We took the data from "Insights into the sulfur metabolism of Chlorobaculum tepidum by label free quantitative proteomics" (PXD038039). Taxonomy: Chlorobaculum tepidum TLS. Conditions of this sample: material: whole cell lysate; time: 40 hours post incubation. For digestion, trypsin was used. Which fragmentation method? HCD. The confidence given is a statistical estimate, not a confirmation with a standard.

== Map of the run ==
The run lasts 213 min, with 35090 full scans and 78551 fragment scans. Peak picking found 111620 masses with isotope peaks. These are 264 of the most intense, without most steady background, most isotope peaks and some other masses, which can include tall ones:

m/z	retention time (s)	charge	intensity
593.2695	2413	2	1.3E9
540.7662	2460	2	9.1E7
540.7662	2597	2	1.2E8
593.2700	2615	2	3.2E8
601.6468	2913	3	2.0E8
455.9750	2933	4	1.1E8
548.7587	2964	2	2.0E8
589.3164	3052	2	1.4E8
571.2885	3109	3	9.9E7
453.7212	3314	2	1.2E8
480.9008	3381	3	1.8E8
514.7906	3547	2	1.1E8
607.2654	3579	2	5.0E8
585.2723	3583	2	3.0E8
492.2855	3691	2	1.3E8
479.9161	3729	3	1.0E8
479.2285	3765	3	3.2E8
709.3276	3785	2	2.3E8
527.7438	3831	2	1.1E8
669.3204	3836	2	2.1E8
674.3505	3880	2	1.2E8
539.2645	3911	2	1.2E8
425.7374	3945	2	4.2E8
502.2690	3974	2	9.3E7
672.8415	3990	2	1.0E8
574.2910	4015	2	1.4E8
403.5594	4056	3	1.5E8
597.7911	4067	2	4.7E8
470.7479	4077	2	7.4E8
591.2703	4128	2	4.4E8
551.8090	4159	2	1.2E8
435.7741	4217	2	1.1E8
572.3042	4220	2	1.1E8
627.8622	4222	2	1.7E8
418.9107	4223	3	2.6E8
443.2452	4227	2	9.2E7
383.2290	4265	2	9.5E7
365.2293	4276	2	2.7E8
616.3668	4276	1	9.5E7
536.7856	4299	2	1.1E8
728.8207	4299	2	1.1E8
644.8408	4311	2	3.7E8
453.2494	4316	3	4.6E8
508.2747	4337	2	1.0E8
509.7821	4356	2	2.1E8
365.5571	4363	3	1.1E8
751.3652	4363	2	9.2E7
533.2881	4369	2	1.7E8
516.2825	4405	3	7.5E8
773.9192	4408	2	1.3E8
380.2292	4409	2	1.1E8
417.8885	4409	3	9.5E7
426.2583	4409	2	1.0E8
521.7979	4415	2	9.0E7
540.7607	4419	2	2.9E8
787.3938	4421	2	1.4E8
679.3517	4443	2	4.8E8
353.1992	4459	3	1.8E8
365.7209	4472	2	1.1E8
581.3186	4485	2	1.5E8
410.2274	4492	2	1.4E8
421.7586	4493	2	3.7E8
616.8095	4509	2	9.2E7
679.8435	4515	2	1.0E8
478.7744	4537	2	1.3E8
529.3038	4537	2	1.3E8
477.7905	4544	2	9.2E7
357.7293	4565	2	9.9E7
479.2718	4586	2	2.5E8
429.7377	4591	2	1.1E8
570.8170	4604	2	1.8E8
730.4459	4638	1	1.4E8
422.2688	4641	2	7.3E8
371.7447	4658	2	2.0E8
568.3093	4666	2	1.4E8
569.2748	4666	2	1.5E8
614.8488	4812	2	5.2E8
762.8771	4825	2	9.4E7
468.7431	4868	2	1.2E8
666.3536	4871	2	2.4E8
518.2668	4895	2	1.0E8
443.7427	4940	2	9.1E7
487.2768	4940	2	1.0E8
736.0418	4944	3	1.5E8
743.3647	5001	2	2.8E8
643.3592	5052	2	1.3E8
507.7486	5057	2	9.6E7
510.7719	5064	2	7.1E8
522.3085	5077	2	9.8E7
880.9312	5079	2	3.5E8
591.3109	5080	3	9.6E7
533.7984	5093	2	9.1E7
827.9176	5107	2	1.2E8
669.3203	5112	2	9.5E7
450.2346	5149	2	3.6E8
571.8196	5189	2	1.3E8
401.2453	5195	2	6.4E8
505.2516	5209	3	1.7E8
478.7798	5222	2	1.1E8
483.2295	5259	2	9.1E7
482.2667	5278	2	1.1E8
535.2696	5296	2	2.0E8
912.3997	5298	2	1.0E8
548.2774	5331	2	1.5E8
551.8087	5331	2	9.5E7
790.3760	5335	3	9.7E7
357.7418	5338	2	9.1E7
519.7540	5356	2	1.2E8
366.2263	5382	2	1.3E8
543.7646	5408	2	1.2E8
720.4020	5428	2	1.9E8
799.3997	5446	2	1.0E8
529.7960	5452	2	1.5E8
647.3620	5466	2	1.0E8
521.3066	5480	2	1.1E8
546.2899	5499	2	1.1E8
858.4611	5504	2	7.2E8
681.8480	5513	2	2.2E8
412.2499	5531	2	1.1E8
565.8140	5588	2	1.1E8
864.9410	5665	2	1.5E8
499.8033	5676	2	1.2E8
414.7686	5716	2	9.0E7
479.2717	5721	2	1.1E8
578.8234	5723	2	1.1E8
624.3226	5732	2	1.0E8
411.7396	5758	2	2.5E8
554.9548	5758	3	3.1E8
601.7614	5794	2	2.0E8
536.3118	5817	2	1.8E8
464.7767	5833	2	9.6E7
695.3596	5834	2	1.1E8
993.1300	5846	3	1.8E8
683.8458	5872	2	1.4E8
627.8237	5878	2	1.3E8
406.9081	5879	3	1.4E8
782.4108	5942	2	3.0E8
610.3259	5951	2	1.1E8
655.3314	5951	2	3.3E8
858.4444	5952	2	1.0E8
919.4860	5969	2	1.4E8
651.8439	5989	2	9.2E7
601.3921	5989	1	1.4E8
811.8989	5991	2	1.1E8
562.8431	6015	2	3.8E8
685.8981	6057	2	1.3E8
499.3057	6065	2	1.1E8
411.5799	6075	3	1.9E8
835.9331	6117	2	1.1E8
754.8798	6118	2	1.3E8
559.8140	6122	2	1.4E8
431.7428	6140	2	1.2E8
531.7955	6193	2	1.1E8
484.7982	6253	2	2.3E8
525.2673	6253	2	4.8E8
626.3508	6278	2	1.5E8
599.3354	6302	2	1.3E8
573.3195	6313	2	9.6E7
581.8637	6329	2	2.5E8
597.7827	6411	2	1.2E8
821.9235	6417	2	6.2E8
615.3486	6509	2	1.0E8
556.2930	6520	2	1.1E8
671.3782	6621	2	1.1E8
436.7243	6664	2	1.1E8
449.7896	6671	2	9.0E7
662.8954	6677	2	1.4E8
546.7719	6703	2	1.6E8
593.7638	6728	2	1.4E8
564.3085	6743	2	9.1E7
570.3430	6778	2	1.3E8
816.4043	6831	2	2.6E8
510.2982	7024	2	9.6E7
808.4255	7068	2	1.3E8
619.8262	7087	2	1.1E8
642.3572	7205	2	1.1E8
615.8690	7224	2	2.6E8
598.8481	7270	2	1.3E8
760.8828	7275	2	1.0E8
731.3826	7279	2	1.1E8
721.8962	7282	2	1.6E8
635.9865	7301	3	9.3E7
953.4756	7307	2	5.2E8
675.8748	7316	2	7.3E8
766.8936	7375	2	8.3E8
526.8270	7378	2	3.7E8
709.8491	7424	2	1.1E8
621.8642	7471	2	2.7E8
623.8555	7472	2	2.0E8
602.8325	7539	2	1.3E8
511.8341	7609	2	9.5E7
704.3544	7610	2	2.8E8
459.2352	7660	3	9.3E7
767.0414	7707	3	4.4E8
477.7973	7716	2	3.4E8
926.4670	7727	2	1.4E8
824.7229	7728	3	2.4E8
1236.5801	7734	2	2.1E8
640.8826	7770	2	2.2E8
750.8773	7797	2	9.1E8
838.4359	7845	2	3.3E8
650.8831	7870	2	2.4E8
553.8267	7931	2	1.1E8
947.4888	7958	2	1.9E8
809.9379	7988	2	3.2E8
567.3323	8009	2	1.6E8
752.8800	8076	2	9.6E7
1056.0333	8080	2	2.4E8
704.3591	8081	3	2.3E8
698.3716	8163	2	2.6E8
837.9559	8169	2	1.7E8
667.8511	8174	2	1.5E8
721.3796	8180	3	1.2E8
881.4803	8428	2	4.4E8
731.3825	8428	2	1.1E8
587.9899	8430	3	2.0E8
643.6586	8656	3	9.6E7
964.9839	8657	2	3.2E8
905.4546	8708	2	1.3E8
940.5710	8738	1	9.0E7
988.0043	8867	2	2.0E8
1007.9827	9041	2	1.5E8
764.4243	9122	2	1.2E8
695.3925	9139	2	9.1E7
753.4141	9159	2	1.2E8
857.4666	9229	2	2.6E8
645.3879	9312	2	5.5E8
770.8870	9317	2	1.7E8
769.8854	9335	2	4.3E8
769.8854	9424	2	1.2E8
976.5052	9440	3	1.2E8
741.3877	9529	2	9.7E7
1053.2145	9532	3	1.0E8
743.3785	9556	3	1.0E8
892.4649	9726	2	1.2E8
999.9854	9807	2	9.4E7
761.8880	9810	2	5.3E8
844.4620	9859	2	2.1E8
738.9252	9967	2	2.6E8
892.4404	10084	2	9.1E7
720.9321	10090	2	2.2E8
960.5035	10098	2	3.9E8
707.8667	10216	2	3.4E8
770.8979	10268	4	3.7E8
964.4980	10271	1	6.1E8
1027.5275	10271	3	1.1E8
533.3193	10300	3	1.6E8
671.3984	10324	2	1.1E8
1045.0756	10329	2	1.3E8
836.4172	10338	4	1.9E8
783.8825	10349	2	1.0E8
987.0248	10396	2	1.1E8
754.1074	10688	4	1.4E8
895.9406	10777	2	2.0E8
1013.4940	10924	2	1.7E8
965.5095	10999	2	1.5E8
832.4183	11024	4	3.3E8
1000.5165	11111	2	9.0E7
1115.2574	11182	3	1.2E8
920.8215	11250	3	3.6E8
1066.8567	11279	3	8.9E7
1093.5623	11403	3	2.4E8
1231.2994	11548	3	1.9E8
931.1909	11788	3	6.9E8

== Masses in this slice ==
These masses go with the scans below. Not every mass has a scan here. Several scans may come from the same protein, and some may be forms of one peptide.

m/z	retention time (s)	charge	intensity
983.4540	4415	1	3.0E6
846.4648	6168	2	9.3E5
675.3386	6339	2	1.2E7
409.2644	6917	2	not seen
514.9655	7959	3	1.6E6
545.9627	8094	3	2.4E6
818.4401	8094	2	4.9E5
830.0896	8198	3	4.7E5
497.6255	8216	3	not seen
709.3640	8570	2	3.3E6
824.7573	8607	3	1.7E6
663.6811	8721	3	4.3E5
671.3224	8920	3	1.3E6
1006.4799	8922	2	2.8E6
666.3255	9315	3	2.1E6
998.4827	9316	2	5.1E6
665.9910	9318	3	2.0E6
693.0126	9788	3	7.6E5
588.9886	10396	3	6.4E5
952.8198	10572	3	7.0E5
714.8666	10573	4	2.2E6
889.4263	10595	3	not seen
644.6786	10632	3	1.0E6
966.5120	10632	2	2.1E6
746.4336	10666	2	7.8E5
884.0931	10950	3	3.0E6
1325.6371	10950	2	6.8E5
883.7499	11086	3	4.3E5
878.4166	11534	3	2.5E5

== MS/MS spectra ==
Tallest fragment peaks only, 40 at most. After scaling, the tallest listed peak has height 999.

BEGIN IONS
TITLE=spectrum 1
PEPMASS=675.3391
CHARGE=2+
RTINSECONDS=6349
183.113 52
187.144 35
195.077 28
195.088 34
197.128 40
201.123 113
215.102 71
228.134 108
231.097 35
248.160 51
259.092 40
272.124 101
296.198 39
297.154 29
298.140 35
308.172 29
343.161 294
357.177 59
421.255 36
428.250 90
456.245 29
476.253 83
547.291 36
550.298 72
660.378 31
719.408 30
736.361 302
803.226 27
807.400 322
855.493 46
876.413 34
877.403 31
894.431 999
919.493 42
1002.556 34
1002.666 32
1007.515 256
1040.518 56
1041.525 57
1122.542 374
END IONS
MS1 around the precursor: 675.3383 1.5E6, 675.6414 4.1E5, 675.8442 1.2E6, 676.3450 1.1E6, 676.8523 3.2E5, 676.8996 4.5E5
Possible identities:
#1 AGVDISAGEEFVR 99%
Annotation: internal-IS-H2O = 183.11, internal-IS = 201.12, internal-VD = 215.10, b3 = 228.13, internal-EE-CO = 231.10, internal-EE = 259.09, internal-GVD = 272.12, b4 = 343.16, y3 = 421.26, a5 = 428.25, b5 = 456.25, y4 = 550.30, y6 = 736.36, y7 = 807.40, y8-H2O = 876.41, y8-NH3 = 877.40, y8 = 894.43, y9 = 1007.52, y10 = 1122.54

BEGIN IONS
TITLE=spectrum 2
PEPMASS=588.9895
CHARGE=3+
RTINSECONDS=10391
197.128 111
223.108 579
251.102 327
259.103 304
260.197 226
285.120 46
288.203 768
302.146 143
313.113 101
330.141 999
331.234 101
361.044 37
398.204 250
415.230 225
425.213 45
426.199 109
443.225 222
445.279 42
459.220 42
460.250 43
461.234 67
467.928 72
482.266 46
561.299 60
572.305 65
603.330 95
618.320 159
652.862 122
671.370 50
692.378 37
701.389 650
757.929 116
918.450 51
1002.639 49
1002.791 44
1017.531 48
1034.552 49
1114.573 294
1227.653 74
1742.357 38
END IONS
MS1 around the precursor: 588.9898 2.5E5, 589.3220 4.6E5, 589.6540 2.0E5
Possible identities:
#1 SYLPVIEPLLGTGDLR with a sodium ion in place of a proton (+21.982 Da); the site is not settled 90%
Annotation: internal-PV = 197.13, a2 = 223.11, b2 = 251.10, y2 = 288.20, b4-H2O = 443.23, y4 = 460.25, b4 = 461.23, y13+++ = 467.93, y5 = 561.30, y11++ = 603.33, y6 = 618.32, y12++ = 652.86, internal-PVIE(+21.98)PL = 671.37, y13-H2O++ = 692.38, y13++ = 701.39, y14++ = 757.93, b9 = 1034.55

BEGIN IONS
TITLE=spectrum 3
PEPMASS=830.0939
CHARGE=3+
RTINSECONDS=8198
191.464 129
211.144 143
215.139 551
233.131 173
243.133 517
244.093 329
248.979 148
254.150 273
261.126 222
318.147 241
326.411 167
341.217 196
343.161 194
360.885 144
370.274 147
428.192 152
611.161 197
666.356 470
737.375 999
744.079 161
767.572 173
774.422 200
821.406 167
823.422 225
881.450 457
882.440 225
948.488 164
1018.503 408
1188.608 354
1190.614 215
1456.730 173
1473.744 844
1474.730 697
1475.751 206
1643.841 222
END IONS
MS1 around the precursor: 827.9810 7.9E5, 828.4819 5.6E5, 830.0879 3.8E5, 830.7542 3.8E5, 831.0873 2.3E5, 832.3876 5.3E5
Possible identities:
#1 IEAGDVM(+15.99)IGLPSTGLHTNGYSLAR 90%
Annotation: internal-LP = 211.14, a2 = 215.14, internal-M(+15.99)I-CO = 233.13, b2 = 243.13, internal-AGD = 244.09, internal-M(+15.99)I = 261.13, internal-M(+15.99)IG = 318.15, internal-AGDV = 343.16, y6 = 666.36, y14++ = 737.38, y8 = 881.45, y9 = 1018.50, y11 = 1188.61, y14-NH3 = 1456.73, y14 = 1473.74, y16 = 1643.84

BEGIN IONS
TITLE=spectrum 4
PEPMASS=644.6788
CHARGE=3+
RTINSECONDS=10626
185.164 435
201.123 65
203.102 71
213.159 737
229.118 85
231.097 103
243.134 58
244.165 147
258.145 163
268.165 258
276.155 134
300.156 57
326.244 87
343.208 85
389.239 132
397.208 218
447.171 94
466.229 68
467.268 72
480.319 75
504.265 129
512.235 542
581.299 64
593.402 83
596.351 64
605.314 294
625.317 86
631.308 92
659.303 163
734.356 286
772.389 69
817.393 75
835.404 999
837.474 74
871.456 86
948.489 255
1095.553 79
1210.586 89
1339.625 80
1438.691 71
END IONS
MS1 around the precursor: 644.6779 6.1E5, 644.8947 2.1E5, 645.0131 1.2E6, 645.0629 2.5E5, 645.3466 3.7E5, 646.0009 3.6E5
Possible identities:
#1 VLIPAVEDFITETDLEK 99%
Annotation: a2 = 185.16, internal-VE-CO = 201.12, internal-TE-CO = 203.10, b2 = 213.16, internal-VE = 229.12, internal-TE = 231.10, internal-LE = 243.13, y2-H2O = 258.15, internal-PAV = 268.17, y2 = 276.16, internal-AVE = 300.16, b3 = 326.24, y3 = 389.24, internal-PAVE = 397.21, internal-TETD = 447.17, y4 = 504.27, internal-PAVED = 512.24, b6 = 593.40, y5 = 605.31, internal-PAVEDF = 659.30, y6 = 734.36, y7-H2O = 817.39, y7 = 835.40, b8 = 837.47, y8 = 948.49, y9 = 1095.55, y10 = 1210.59, y11 = 1339.63, y12 = 1438.69

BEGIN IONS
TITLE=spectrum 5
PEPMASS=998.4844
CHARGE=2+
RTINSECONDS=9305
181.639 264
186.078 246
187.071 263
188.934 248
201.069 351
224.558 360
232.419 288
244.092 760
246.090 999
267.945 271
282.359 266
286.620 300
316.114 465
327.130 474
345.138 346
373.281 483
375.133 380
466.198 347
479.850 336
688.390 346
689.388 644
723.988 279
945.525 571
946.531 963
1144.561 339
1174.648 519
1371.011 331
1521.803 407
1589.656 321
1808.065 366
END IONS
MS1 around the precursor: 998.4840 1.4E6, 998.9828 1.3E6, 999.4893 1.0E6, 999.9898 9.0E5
Possible identities:
#1 MNETFAELDGTVGEELLK 90%
Annotation: b2 = 246.09, internal-GEE = 316.11, internal-NET-H2O = 327.13, internal-NET = 345.14, y3 = 373.28, b3 = 375.13, y6 = 688.39, y9 = 945.53

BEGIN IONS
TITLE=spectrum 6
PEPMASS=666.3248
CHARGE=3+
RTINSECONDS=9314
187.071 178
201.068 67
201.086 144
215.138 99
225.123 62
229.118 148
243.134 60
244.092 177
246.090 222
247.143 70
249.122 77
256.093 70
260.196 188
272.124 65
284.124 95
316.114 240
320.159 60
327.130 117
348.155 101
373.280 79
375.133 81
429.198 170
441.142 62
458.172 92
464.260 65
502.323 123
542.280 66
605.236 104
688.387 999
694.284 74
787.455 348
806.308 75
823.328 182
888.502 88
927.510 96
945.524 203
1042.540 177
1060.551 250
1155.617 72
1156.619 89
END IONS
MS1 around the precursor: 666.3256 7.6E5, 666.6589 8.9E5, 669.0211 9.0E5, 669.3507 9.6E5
Possible identities:
#1 MNETFAELDGTVGEELLK selected as M+1 99%
Annotation: internal-GE = 187.07, internal-AE = 201.09, internal-EL-CO = 215.14, internal-EL-H2O = 225.12, internal-LD = 229.12, internal-EL = 243.13, internal-NE = 244.09, b2 = 246.09, internal-TF = 249.12, y2 = 260.20, internal-GEE = 316.11, internal-TFA = 320.16, internal-FAE = 348.16, y3 = 373.28, b3 = 375.13, internal-AELD = 429.20, b4-H2O = 458.17, y9-H2O++ = 464.26, y4 = 502.32, b5-H2O = 605.24, y6 = 688.39, b6 = 694.28, y7 = 787.46, b7-NH3 = 806.31, b7 = 823.33, y8 = 888.50, y9-H2O = 927.51, y9 = 945.52, y10-H2O = 1042.54, y10 = 1060.55, y11-H2O = 1155.62, y11-H2O isotope = 1156.62

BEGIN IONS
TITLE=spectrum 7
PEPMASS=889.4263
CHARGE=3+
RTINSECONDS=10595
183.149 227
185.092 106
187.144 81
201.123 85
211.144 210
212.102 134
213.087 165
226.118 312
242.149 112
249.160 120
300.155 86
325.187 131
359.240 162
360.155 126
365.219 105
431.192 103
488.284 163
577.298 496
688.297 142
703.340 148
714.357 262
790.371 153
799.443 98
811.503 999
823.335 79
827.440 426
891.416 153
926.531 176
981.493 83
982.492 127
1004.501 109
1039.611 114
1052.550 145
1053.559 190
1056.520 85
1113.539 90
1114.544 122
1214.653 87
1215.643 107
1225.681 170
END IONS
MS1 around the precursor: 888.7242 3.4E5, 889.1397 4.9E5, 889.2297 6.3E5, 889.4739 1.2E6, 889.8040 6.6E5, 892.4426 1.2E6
Possible identities:
#1 QTFTPQVM(+15.99)TDIGAFGGFFQPDFAK 60%
Annotation: y2-NH3 = 201.12, b2-H2O = 212.10, b2-NH3 = 213.09, internal-IGA = 242.15, internal-PQV = 325.19, b3-NH3 = 360.16, y3 = 365.22, internal-PDFA = 431.19, y5 = 577.30, internal-PQVM(+15.99)TD = 688.30, b6 = 703.34, y8-H2O = 981.49, y9 = 1056.52, y10 = 1113.54, y10 isotope = 1114.54
Probable second peptide in the scan: IGFTSHALPQIM(+15.99)QGELDPLIEALR (3+), giving y3 = 359.24, y4 = 488.28, b7 = 714.36, y7 = 811.50, b8 = 827.44, y8 = 926.53, y9 = 1039.61, b10 = 1052.55, y11 = 1225.68

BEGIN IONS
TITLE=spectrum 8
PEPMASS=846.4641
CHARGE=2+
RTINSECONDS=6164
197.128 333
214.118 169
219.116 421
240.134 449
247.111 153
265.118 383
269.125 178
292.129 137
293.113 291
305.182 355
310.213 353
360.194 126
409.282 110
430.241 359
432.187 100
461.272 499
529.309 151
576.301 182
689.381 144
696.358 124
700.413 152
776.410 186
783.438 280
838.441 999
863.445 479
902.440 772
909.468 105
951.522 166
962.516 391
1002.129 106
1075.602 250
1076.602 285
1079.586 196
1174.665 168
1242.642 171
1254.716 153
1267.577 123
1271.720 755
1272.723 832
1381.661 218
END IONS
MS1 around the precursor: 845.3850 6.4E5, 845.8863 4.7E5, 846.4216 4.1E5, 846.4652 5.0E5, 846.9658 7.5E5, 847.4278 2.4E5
Possible identities:
#1 YEKPVLVSSIDGVGTK 99%
Annotation: internal-GVG = 214.12, a2 = 265.12, b2 = 293.11, y3 = 305.18, internal-PVL = 310.21, internal-PVLV = 409.28, y5 = 461.27, y6 = 576.30, y7 = 689.38, y14++ = 700.41, y8 = 776.41, y9 = 863.45, y10 = 962.52, y11 = 1075.60, y11 isotope = 1076.60, y12 = 1174.67, y13 = 1271.72, y13 isotope = 1272.72

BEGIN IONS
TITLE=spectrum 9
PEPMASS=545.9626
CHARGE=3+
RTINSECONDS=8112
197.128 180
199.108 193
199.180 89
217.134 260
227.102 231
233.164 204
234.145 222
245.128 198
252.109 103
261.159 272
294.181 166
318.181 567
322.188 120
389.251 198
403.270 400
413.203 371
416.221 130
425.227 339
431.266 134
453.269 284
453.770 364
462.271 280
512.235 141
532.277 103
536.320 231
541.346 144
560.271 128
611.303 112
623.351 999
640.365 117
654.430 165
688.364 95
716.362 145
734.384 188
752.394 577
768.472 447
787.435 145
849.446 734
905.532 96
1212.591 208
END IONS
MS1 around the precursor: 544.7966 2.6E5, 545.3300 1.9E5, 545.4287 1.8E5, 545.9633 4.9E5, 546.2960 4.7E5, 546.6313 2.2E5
Possible identities:
#1 VKPVTDFPESFLTR 99%
Annotation: y3 = 389.25, internal-PVTD = 413.20, y7-H2O++ = 416.22, y7++ = 425.23, y4 = 536.32, internal-PVTDF = 560.27, y5 = 623.35, b6 = 640.37, y6-H2O = 734.38, y6 = 752.39, b7 = 787.44, y7 = 849.45, y10 = 1212.59

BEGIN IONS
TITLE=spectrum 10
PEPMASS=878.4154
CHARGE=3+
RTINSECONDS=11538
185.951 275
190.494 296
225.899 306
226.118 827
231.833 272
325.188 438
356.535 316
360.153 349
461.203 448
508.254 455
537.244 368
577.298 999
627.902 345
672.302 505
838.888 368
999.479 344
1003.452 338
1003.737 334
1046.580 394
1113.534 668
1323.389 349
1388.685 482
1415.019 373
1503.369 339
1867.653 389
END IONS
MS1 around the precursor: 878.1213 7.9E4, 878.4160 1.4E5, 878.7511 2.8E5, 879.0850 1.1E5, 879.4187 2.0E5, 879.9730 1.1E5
Possible identities:
#1 (-17.03)-QTFTPQVMTDIGAFGGFFQPDFAK 90%
Annotation: internal-PQV = 325.19, b3 = 360.15, b4 = 461.20, y5 = 577.30, internal-PQVMTD = 672.30, y8 = 999.48, y10 = 1113.53, y13 = 1388.69

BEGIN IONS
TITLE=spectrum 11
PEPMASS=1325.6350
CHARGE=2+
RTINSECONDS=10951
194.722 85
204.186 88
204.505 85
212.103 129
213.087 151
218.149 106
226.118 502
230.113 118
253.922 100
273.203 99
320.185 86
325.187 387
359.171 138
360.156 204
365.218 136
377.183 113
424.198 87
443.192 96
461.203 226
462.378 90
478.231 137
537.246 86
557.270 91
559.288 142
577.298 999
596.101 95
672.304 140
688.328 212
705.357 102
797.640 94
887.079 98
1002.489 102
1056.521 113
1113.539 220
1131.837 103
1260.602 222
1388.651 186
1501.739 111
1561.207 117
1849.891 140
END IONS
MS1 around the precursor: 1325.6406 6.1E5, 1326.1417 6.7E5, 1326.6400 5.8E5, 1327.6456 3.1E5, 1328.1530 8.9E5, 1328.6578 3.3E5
Relative to scan 10, this peptide measures about 17.03 Da heavier. The peaks in common include scan 10's y5 and y10. Moved by the same mass: scan 10's b3 to 377.18, b4 to 478.23.
Possible identities:
#1 QTFTPQVMTDIGAFGGFFQPDFAK 99%
Annotation: b2-H2O = 212.10, b2-NH3 = 213.09, y2 = 218.15, internal-PQ = 226.12, b2 = 230.11, internal-PQV = 325.19, b3-H2O = 359.17, b3-NH3 = 360.16, y3 = 365.22, b3 = 377.18, b4-NH3 = 461.20, b4 = 478.23, b5-H2O = 557.27, y5-H2O = 559.29, y5 = 577.30, internal-PQVMTD = 672.30, y6-NH3 = 688.33, y6 = 705.36, y9 = 1056.52, y10 = 1113.54, y11 = 1260.60, y13 = 1388.65, y14 = 1501.74

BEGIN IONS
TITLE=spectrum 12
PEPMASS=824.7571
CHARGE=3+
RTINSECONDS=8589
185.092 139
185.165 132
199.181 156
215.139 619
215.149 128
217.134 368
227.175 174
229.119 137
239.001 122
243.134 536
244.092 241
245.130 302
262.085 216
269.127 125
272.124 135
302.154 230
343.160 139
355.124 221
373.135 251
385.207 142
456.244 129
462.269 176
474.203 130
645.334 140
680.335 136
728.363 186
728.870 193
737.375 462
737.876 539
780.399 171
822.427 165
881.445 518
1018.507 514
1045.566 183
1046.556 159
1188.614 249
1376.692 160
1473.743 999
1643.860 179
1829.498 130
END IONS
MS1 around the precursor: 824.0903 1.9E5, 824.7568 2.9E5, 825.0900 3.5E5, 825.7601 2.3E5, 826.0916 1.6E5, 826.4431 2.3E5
Compared with scan 3, this peptide measures about 16.01 Da lighter. Recurring here: scan 3's b2, y8, y9, y11, y14, y14++ and y16.
Possible identities:
#1 IEAGDVMIGLPSTGLHTNGYSLAR 90%
Annotation: internal-PS = 185.09, a2 = 215.14, b2 = 243.13, internal-AGD = 244.09, internal-MI = 245.13, internal-GDV = 272.12, internal-MIG = 302.15, internal-AGDV = 343.16, internal-EAGD = 373.14, internal-PSTGL = 456.24, y12++ = 645.33, y13-NH3++ = 680.34, y14-H2O++ = 728.36, y14-H2O++ isotope = 728.87, y14++ = 737.38, y14++ isotope = 737.88, y7 = 780.40, y16++ = 822.43, y8 = 881.45, y9 = 1018.51, y11 = 1188.61, y13 = 1376.69, y14 = 1473.74, y16 = 1643.86

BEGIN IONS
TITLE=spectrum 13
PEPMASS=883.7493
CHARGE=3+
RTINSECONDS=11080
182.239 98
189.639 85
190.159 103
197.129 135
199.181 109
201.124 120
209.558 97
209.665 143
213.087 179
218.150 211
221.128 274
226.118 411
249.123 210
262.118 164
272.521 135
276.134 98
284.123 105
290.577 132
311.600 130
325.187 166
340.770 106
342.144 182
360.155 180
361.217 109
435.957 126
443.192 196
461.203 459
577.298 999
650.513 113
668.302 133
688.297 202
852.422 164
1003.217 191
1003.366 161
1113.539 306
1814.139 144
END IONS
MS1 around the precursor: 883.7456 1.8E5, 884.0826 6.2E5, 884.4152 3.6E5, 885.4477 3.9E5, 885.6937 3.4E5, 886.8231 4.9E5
Relative to scan 10, the neutral mass is about 16.00 Da heavier. Recurring here: that scan's b3, b4, y5 and y10.
Possible identities:
#1 (-17.03)-QTFTPQVM(+15.99)TDIGAFGGFFQPDFAK 90%
Annotation: y2-NH3 = 201.12, b2 = 213.09, y2 = 218.15, internal-TF-CO = 221.13, internal-PQ = 226.12, internal-TF = 249.12, internal-FGG = 262.12, internal-FQ = 276.13, internal-PQV = 325.19, b3-H2O = 342.14, b3 = 360.16, b4-H2O = 443.19, b4 = 461.20, y5 = 577.30, b6-H2O = 668.30, internal-PQVM(+15.99)TD = 688.30, y7 = 852.42, y10 = 1113.54

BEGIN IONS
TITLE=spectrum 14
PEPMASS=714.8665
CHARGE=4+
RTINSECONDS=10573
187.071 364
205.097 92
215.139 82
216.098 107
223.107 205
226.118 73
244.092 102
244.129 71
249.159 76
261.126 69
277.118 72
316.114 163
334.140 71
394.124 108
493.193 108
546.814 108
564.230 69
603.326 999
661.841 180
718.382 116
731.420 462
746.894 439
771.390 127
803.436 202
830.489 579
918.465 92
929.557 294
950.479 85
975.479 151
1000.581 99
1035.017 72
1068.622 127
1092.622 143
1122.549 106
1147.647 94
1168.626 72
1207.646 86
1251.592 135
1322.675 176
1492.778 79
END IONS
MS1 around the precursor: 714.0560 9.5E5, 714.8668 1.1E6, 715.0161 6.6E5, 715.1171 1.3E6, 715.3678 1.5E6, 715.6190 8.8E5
Possible identities:
#1 GEEIDKVFGFELGIDDYVVKPFSPR 99%
Annotation: b2 = 187.07, internal-FG = 205.10, internal-DK = 244.13, internal-FE = 277.12, b3 = 316.11, internal-GFE = 334.14, internal-DDY = 394.12, internal-DDYV = 493.19, y9++ = 546.81, y5 = 603.33, y11++ = 661.84, y12++ = 718.38, y6 = 731.42, y13++ = 746.89, b7 = 771.39, y14++ = 803.44, y7 = 830.49, b8 = 918.47, y8 = 929.56, b9 = 975.48, y18-NH3++ = 1035.02, y9 = 1092.62, b10 = 1122.55, y10 = 1207.65, b11 = 1251.59, y11 = 1322.68, y13 = 1492.78

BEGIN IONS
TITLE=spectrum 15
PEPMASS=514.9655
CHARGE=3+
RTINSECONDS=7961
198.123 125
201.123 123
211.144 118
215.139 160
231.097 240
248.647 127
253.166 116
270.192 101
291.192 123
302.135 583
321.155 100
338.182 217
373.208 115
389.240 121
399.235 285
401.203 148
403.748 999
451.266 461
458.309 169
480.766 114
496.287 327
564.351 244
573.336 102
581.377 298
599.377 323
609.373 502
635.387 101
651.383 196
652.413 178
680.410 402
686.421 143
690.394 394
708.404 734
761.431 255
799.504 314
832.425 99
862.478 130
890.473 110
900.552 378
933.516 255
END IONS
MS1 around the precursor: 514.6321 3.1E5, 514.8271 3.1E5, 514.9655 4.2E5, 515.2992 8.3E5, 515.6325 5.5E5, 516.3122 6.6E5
Possible identities:
#1 LKPEIAASVVTGMVK 25%
Annotation: b5++ = 291.19, b10-NH3++ = 496.29, b5 = 581.38, b6-NH3 = 635.39, b6 = 652.41, b14-NH3++ = 690.39

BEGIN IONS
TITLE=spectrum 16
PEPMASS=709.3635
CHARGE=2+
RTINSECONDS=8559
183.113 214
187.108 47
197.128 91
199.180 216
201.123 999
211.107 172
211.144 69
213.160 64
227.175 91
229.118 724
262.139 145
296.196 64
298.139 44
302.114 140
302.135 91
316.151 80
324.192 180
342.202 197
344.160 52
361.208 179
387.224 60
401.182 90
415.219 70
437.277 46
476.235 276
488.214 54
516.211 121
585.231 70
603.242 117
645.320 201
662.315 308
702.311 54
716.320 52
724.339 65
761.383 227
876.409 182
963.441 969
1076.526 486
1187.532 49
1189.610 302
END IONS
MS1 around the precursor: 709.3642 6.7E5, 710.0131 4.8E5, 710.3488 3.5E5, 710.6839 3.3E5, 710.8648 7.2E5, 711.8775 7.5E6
Possible identities:
#1 EVLLSDVWDVDK 99%
Annotation: internal-LL-CO = 199.18, a2 = 201.12, b2-H2O = 211.11, internal-VL = 213.16, internal-LL = 227.18, b2 = 229.12, y2 = 262.14, internal-LSD-H2O = 298.14, internal-WD = 302.11, internal-SDV = 302.14, internal-LSD = 316.15, b3-H2O = 324.19, b3 = 342.20, y3 = 361.21, internal-DVW = 401.18, internal-LSDV = 415.22, b4-H2O = 437.28, y4 = 476.24, internal-SDVW = 488.21, internal-DVWD = 516.21, y5 = 662.32, y6 = 761.38, y7 = 876.41, y8 = 963.44, y9 = 1076.53, y10 = 1189.61

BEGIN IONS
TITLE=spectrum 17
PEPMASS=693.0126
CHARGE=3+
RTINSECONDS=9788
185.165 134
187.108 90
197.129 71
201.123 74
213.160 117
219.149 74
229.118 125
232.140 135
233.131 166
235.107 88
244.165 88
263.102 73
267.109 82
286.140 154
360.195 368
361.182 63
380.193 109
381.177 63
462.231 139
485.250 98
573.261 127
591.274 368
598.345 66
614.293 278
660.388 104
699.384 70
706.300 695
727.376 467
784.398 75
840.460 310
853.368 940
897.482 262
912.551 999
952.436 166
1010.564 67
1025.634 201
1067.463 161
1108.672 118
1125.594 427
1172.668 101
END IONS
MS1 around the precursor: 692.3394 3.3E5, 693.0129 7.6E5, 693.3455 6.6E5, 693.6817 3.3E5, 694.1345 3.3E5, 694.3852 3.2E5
Possible identities:
#1 AYIHELIGLDVFDETEGR 99%
Annotation: internal-LD-CO = 201.12, internal-LD = 229.12, y2 = 232.14, b2 = 235.11, internal-FD = 263.10, internal-HE = 267.11, internal-GLD = 286.14, y3 = 361.18, internal-IHE = 380.19, y4 = 462.23, b4 = 485.25, y5-H2O = 573.26, y5 = 591.27, b5 = 614.29, a6 = 699.38, y6 = 706.30, b6 = 727.38, b7 = 840.46, y7 = 853.37, b8 = 897.48, y8 = 952.44, b9 = 1010.56, y9 = 1067.46, b10 = 1125.59

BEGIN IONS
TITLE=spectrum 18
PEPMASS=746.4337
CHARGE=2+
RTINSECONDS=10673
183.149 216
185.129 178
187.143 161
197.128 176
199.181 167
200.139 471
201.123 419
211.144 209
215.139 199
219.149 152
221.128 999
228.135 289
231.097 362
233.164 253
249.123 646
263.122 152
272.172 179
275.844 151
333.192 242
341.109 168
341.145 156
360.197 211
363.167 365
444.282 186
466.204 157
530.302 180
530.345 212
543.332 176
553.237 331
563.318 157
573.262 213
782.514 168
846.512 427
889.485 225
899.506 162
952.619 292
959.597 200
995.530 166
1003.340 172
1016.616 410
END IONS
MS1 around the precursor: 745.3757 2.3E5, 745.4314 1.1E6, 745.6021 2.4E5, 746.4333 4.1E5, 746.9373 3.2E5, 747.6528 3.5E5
Possible identities:
#1 TFNLGLGLVM(+15.99)IVAK 90%
Annotation: y2-H2O = 200.14, y2-NH3 = 201.12, a2 = 221.13, internal-GLG = 228.14, b2 = 249.12, internal-LVM(+15.99) = 360.20, b3 = 363.17, y8-CH4SO = 782.51, y8 = 846.51, y10-CH4SO = 952.62, y9 = 959.60, y10 = 1016.62

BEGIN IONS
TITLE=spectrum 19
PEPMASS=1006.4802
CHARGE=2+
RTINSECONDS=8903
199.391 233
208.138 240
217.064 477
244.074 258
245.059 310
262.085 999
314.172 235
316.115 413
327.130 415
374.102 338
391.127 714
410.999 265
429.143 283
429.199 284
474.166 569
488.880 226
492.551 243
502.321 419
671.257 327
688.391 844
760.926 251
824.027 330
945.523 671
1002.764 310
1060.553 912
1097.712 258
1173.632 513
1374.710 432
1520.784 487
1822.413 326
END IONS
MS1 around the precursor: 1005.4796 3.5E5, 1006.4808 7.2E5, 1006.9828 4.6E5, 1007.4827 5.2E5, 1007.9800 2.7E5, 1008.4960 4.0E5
Compared with scan 5, the neutral mass is about 15.99 Da heavier. Shared peaks include that scan's y6 and y9. Shifted by that mass: scan 5's b2 to 262.09, b3 to 391.13.
Possible identities:
#1 M(+15.99)NETFAELDGTVGEELLK 90%
Annotation: b2-H2O = 244.07, b2-NH3 = 245.06, b2 = 262.09, internal-AEL = 314.17, internal-GEE = 316.12, b3-CH4SO = 327.13, b3-NH3 = 374.10, b3 = 391.13, internal-AELD = 429.20, b4-H2O = 474.17, y4 = 502.32, y6 = 688.39, y9 = 945.52, y10 = 1060.55, y11 = 1173.63, y14 = 1520.78

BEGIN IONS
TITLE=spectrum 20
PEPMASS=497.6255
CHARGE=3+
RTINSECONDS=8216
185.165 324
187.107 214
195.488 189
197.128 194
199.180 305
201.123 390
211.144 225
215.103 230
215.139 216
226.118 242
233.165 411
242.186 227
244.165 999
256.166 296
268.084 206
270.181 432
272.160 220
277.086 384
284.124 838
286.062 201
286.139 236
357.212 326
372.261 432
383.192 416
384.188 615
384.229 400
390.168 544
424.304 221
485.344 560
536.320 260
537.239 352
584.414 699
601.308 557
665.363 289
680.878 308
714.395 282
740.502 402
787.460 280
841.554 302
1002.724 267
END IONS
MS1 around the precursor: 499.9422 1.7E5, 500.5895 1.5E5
Possible identities:
#1 M(+15.99)ELFLTGVVLKPK 99%
Annotation: y2 = 244.17, internal-GVV = 256.17, internal-LTG = 272.16, b2 = 277.09, internal-TGVV = 357.21, y3 = 372.26, b3 = 390.17, y4 = 485.34, b4 = 537.24, y5 = 584.41, y7 = 740.50, y8 = 841.55
Probable second peptide in the scan: ERFPALNEFTIR (3+), giving y4 = 536.32, b5 = 601.31, y5 = 665.36, b6 = 714.40

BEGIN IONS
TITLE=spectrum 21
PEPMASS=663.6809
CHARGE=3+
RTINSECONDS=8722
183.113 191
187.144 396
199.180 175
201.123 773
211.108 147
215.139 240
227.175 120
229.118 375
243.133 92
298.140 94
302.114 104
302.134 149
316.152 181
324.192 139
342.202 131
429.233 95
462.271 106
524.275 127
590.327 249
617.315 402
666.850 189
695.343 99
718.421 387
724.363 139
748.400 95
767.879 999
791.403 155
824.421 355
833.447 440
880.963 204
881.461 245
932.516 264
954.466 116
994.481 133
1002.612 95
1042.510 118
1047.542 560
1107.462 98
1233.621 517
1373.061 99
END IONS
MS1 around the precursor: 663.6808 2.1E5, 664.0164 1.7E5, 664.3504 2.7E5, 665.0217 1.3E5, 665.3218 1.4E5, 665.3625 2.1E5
Relative to scan 16, this peptide measures about 571.31 Da heavier. The peaks in common include scan 16's b2 and b3. Moved by the same mass: scan 16's y2 to 833.45 (y7 here), y3 to 932.52 (y8 here), y4 to 1047.54 (y9 here), y5 to 1233.62 (y10 here).
Possible identities:
#1 EVLLSDVWDVDKSINTR 99%
Annotation: internal-LL-CO = 199.18, a2 = 201.12, b2-H2O = 211.11, internal-LL = 227.18, b2 = 229.12, internal-LSD-H2O = 298.14, internal-WD = 302.11, internal-SDV = 302.13, internal-LSD = 316.15, b3-H2O = 324.19, b3 = 342.20, internal-LLSD = 429.23, y9++ = 524.28, y5 = 590.33, y10++ = 617.32, y11++ = 666.85, y6 = 718.42, y12++ = 724.36, y13++ = 767.88, y14++ = 824.42, y7 = 833.45, y15++ = 880.96, y15++ isotope = 881.46, y8 = 932.52, y9 = 1047.54, y10 = 1233.62

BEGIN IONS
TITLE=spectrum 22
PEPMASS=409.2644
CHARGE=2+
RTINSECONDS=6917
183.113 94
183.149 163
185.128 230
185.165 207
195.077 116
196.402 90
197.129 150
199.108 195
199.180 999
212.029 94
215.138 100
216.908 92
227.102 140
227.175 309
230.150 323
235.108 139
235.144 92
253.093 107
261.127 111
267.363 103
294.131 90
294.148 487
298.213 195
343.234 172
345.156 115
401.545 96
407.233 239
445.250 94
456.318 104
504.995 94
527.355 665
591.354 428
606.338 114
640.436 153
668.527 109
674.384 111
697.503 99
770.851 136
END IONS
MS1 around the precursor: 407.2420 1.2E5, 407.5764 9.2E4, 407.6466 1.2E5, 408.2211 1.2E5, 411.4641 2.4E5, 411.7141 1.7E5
Possible identities:
#1 LLALLM(+15.99)K 95%
Annotation: a2 = 199.18, b2 = 227.18, y2-CH4SO = 230.15, y2 = 294.15, b3 = 298.21, y3-CH4SO = 343.23, y3 = 407.23, internal-ALLM(+15.99) = 445.25, y4-CH4SO = 456.32, y5-CH4SO = 527.36, y5 = 591.35, y6-CH4SO = 640.44

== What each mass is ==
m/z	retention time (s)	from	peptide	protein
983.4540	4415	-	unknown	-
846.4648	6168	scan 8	YEKPVLVSSIDGVGTK	purM
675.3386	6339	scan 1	AGVDISAGEEFVR	purM
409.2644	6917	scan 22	LLALLM(+15.99)K	DNA-binding response regulator (Q8KEN1)
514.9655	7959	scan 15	LKPEIAASVVTGMVK (only a guess)	purM, if the peptide is right
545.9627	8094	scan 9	VKPVTDFPESFLTR	rimM
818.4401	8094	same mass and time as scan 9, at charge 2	VKPVTDFPESFLTR	rimM
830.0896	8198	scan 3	IEAGDVM(+15.99)IGLPSTGLHTNGYSLAR	purM
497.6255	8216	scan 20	M(+15.99)ELFLTGVVLKPK	rimM
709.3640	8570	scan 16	EVLLSDVWDVDK	DNA-binding response regulator (Q8KEN1)
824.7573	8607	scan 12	IEAGDVMIGLPSTGLHTNGYSLAR	purM
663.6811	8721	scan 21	EVLLSDVWDVDKSINTR	DNA-binding response regulator (Q8KEN1)
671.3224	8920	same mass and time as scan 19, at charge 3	M(+15.99)NETFAELDGTVGEELLK	purM
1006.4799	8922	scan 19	M(+15.99)NETFAELDGTVGEELLK	purM
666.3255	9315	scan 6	MNETFAELDGTVGEELLK selected as M+1	purM
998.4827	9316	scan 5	MNETFAELDGTVGEELLK	purM
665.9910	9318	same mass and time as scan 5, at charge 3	MNETFAELDGTVGEELLK	purM
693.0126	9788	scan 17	AYIHELIGLDVFDETEGR	rimM
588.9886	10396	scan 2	SYLPVIEPLLGTGDLR + a sodium ion in place of a proton (+21.982 Da) (site open)	purM
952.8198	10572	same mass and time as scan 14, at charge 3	GEEIDKVFGFELGIDDYVVKPFSPR	DNA-binding response regulator (Q8KEN1)
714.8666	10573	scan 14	GEEIDKVFGFELGIDDYVVKPFSPR	DNA-binding response regulator (Q8KEN1)
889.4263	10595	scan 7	QTFTPQVM(+15.99)TDIGAFGGFFQPDFAK (uncertain)	purM, if the peptide is right
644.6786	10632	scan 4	VLIPAVEDFITETDLEK	rimM
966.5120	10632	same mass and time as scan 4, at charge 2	VLIPAVEDFITETDLEK	rimM
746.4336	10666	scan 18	TFNLGLGLVM(+15.99)IVAK	purM
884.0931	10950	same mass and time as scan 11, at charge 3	QTFTPQVMTDIGAFGGFFQPDFAK	purM
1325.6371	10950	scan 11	QTFTPQVMTDIGAFGGFFQPDFAK	purM
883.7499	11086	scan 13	(-17.03)-QTFTPQVM(+15.99)TDIGAFGGFFQPDFAK	purM
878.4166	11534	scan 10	(-17.03)-QTFTPQVMTDIGAFGGFFQPDFAK	purM

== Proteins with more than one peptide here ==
- Scans 1, 2, 3, 5, 6, 8, 10, 11, 12, 13, 18 and 19: 7 peptides of Phosphoribosylformylglycinamidine cyclo-ligase (purM, Q8KG74). These scans cover residues 6-18, 26-65, 170-193, 200-217, 221-236 and 290-303 of its 329 residues. Scans 7 and 15 may belong here too.
- Scans 4, 9, 17 and 20: 4 peptides of Ribosome maturation factor RimM (rimM, Q8KD89). These scans cover residues 1-13, 21-34, 97-114 and 139-155 of its 167 residues.
- Scans 14, 16, 21 and 22: 4 peptides of DNA-binding response regulator (CT0656, Q8KEN1). These scans cover residues 87-111, 165-171 and 180-196 of its 236 residues.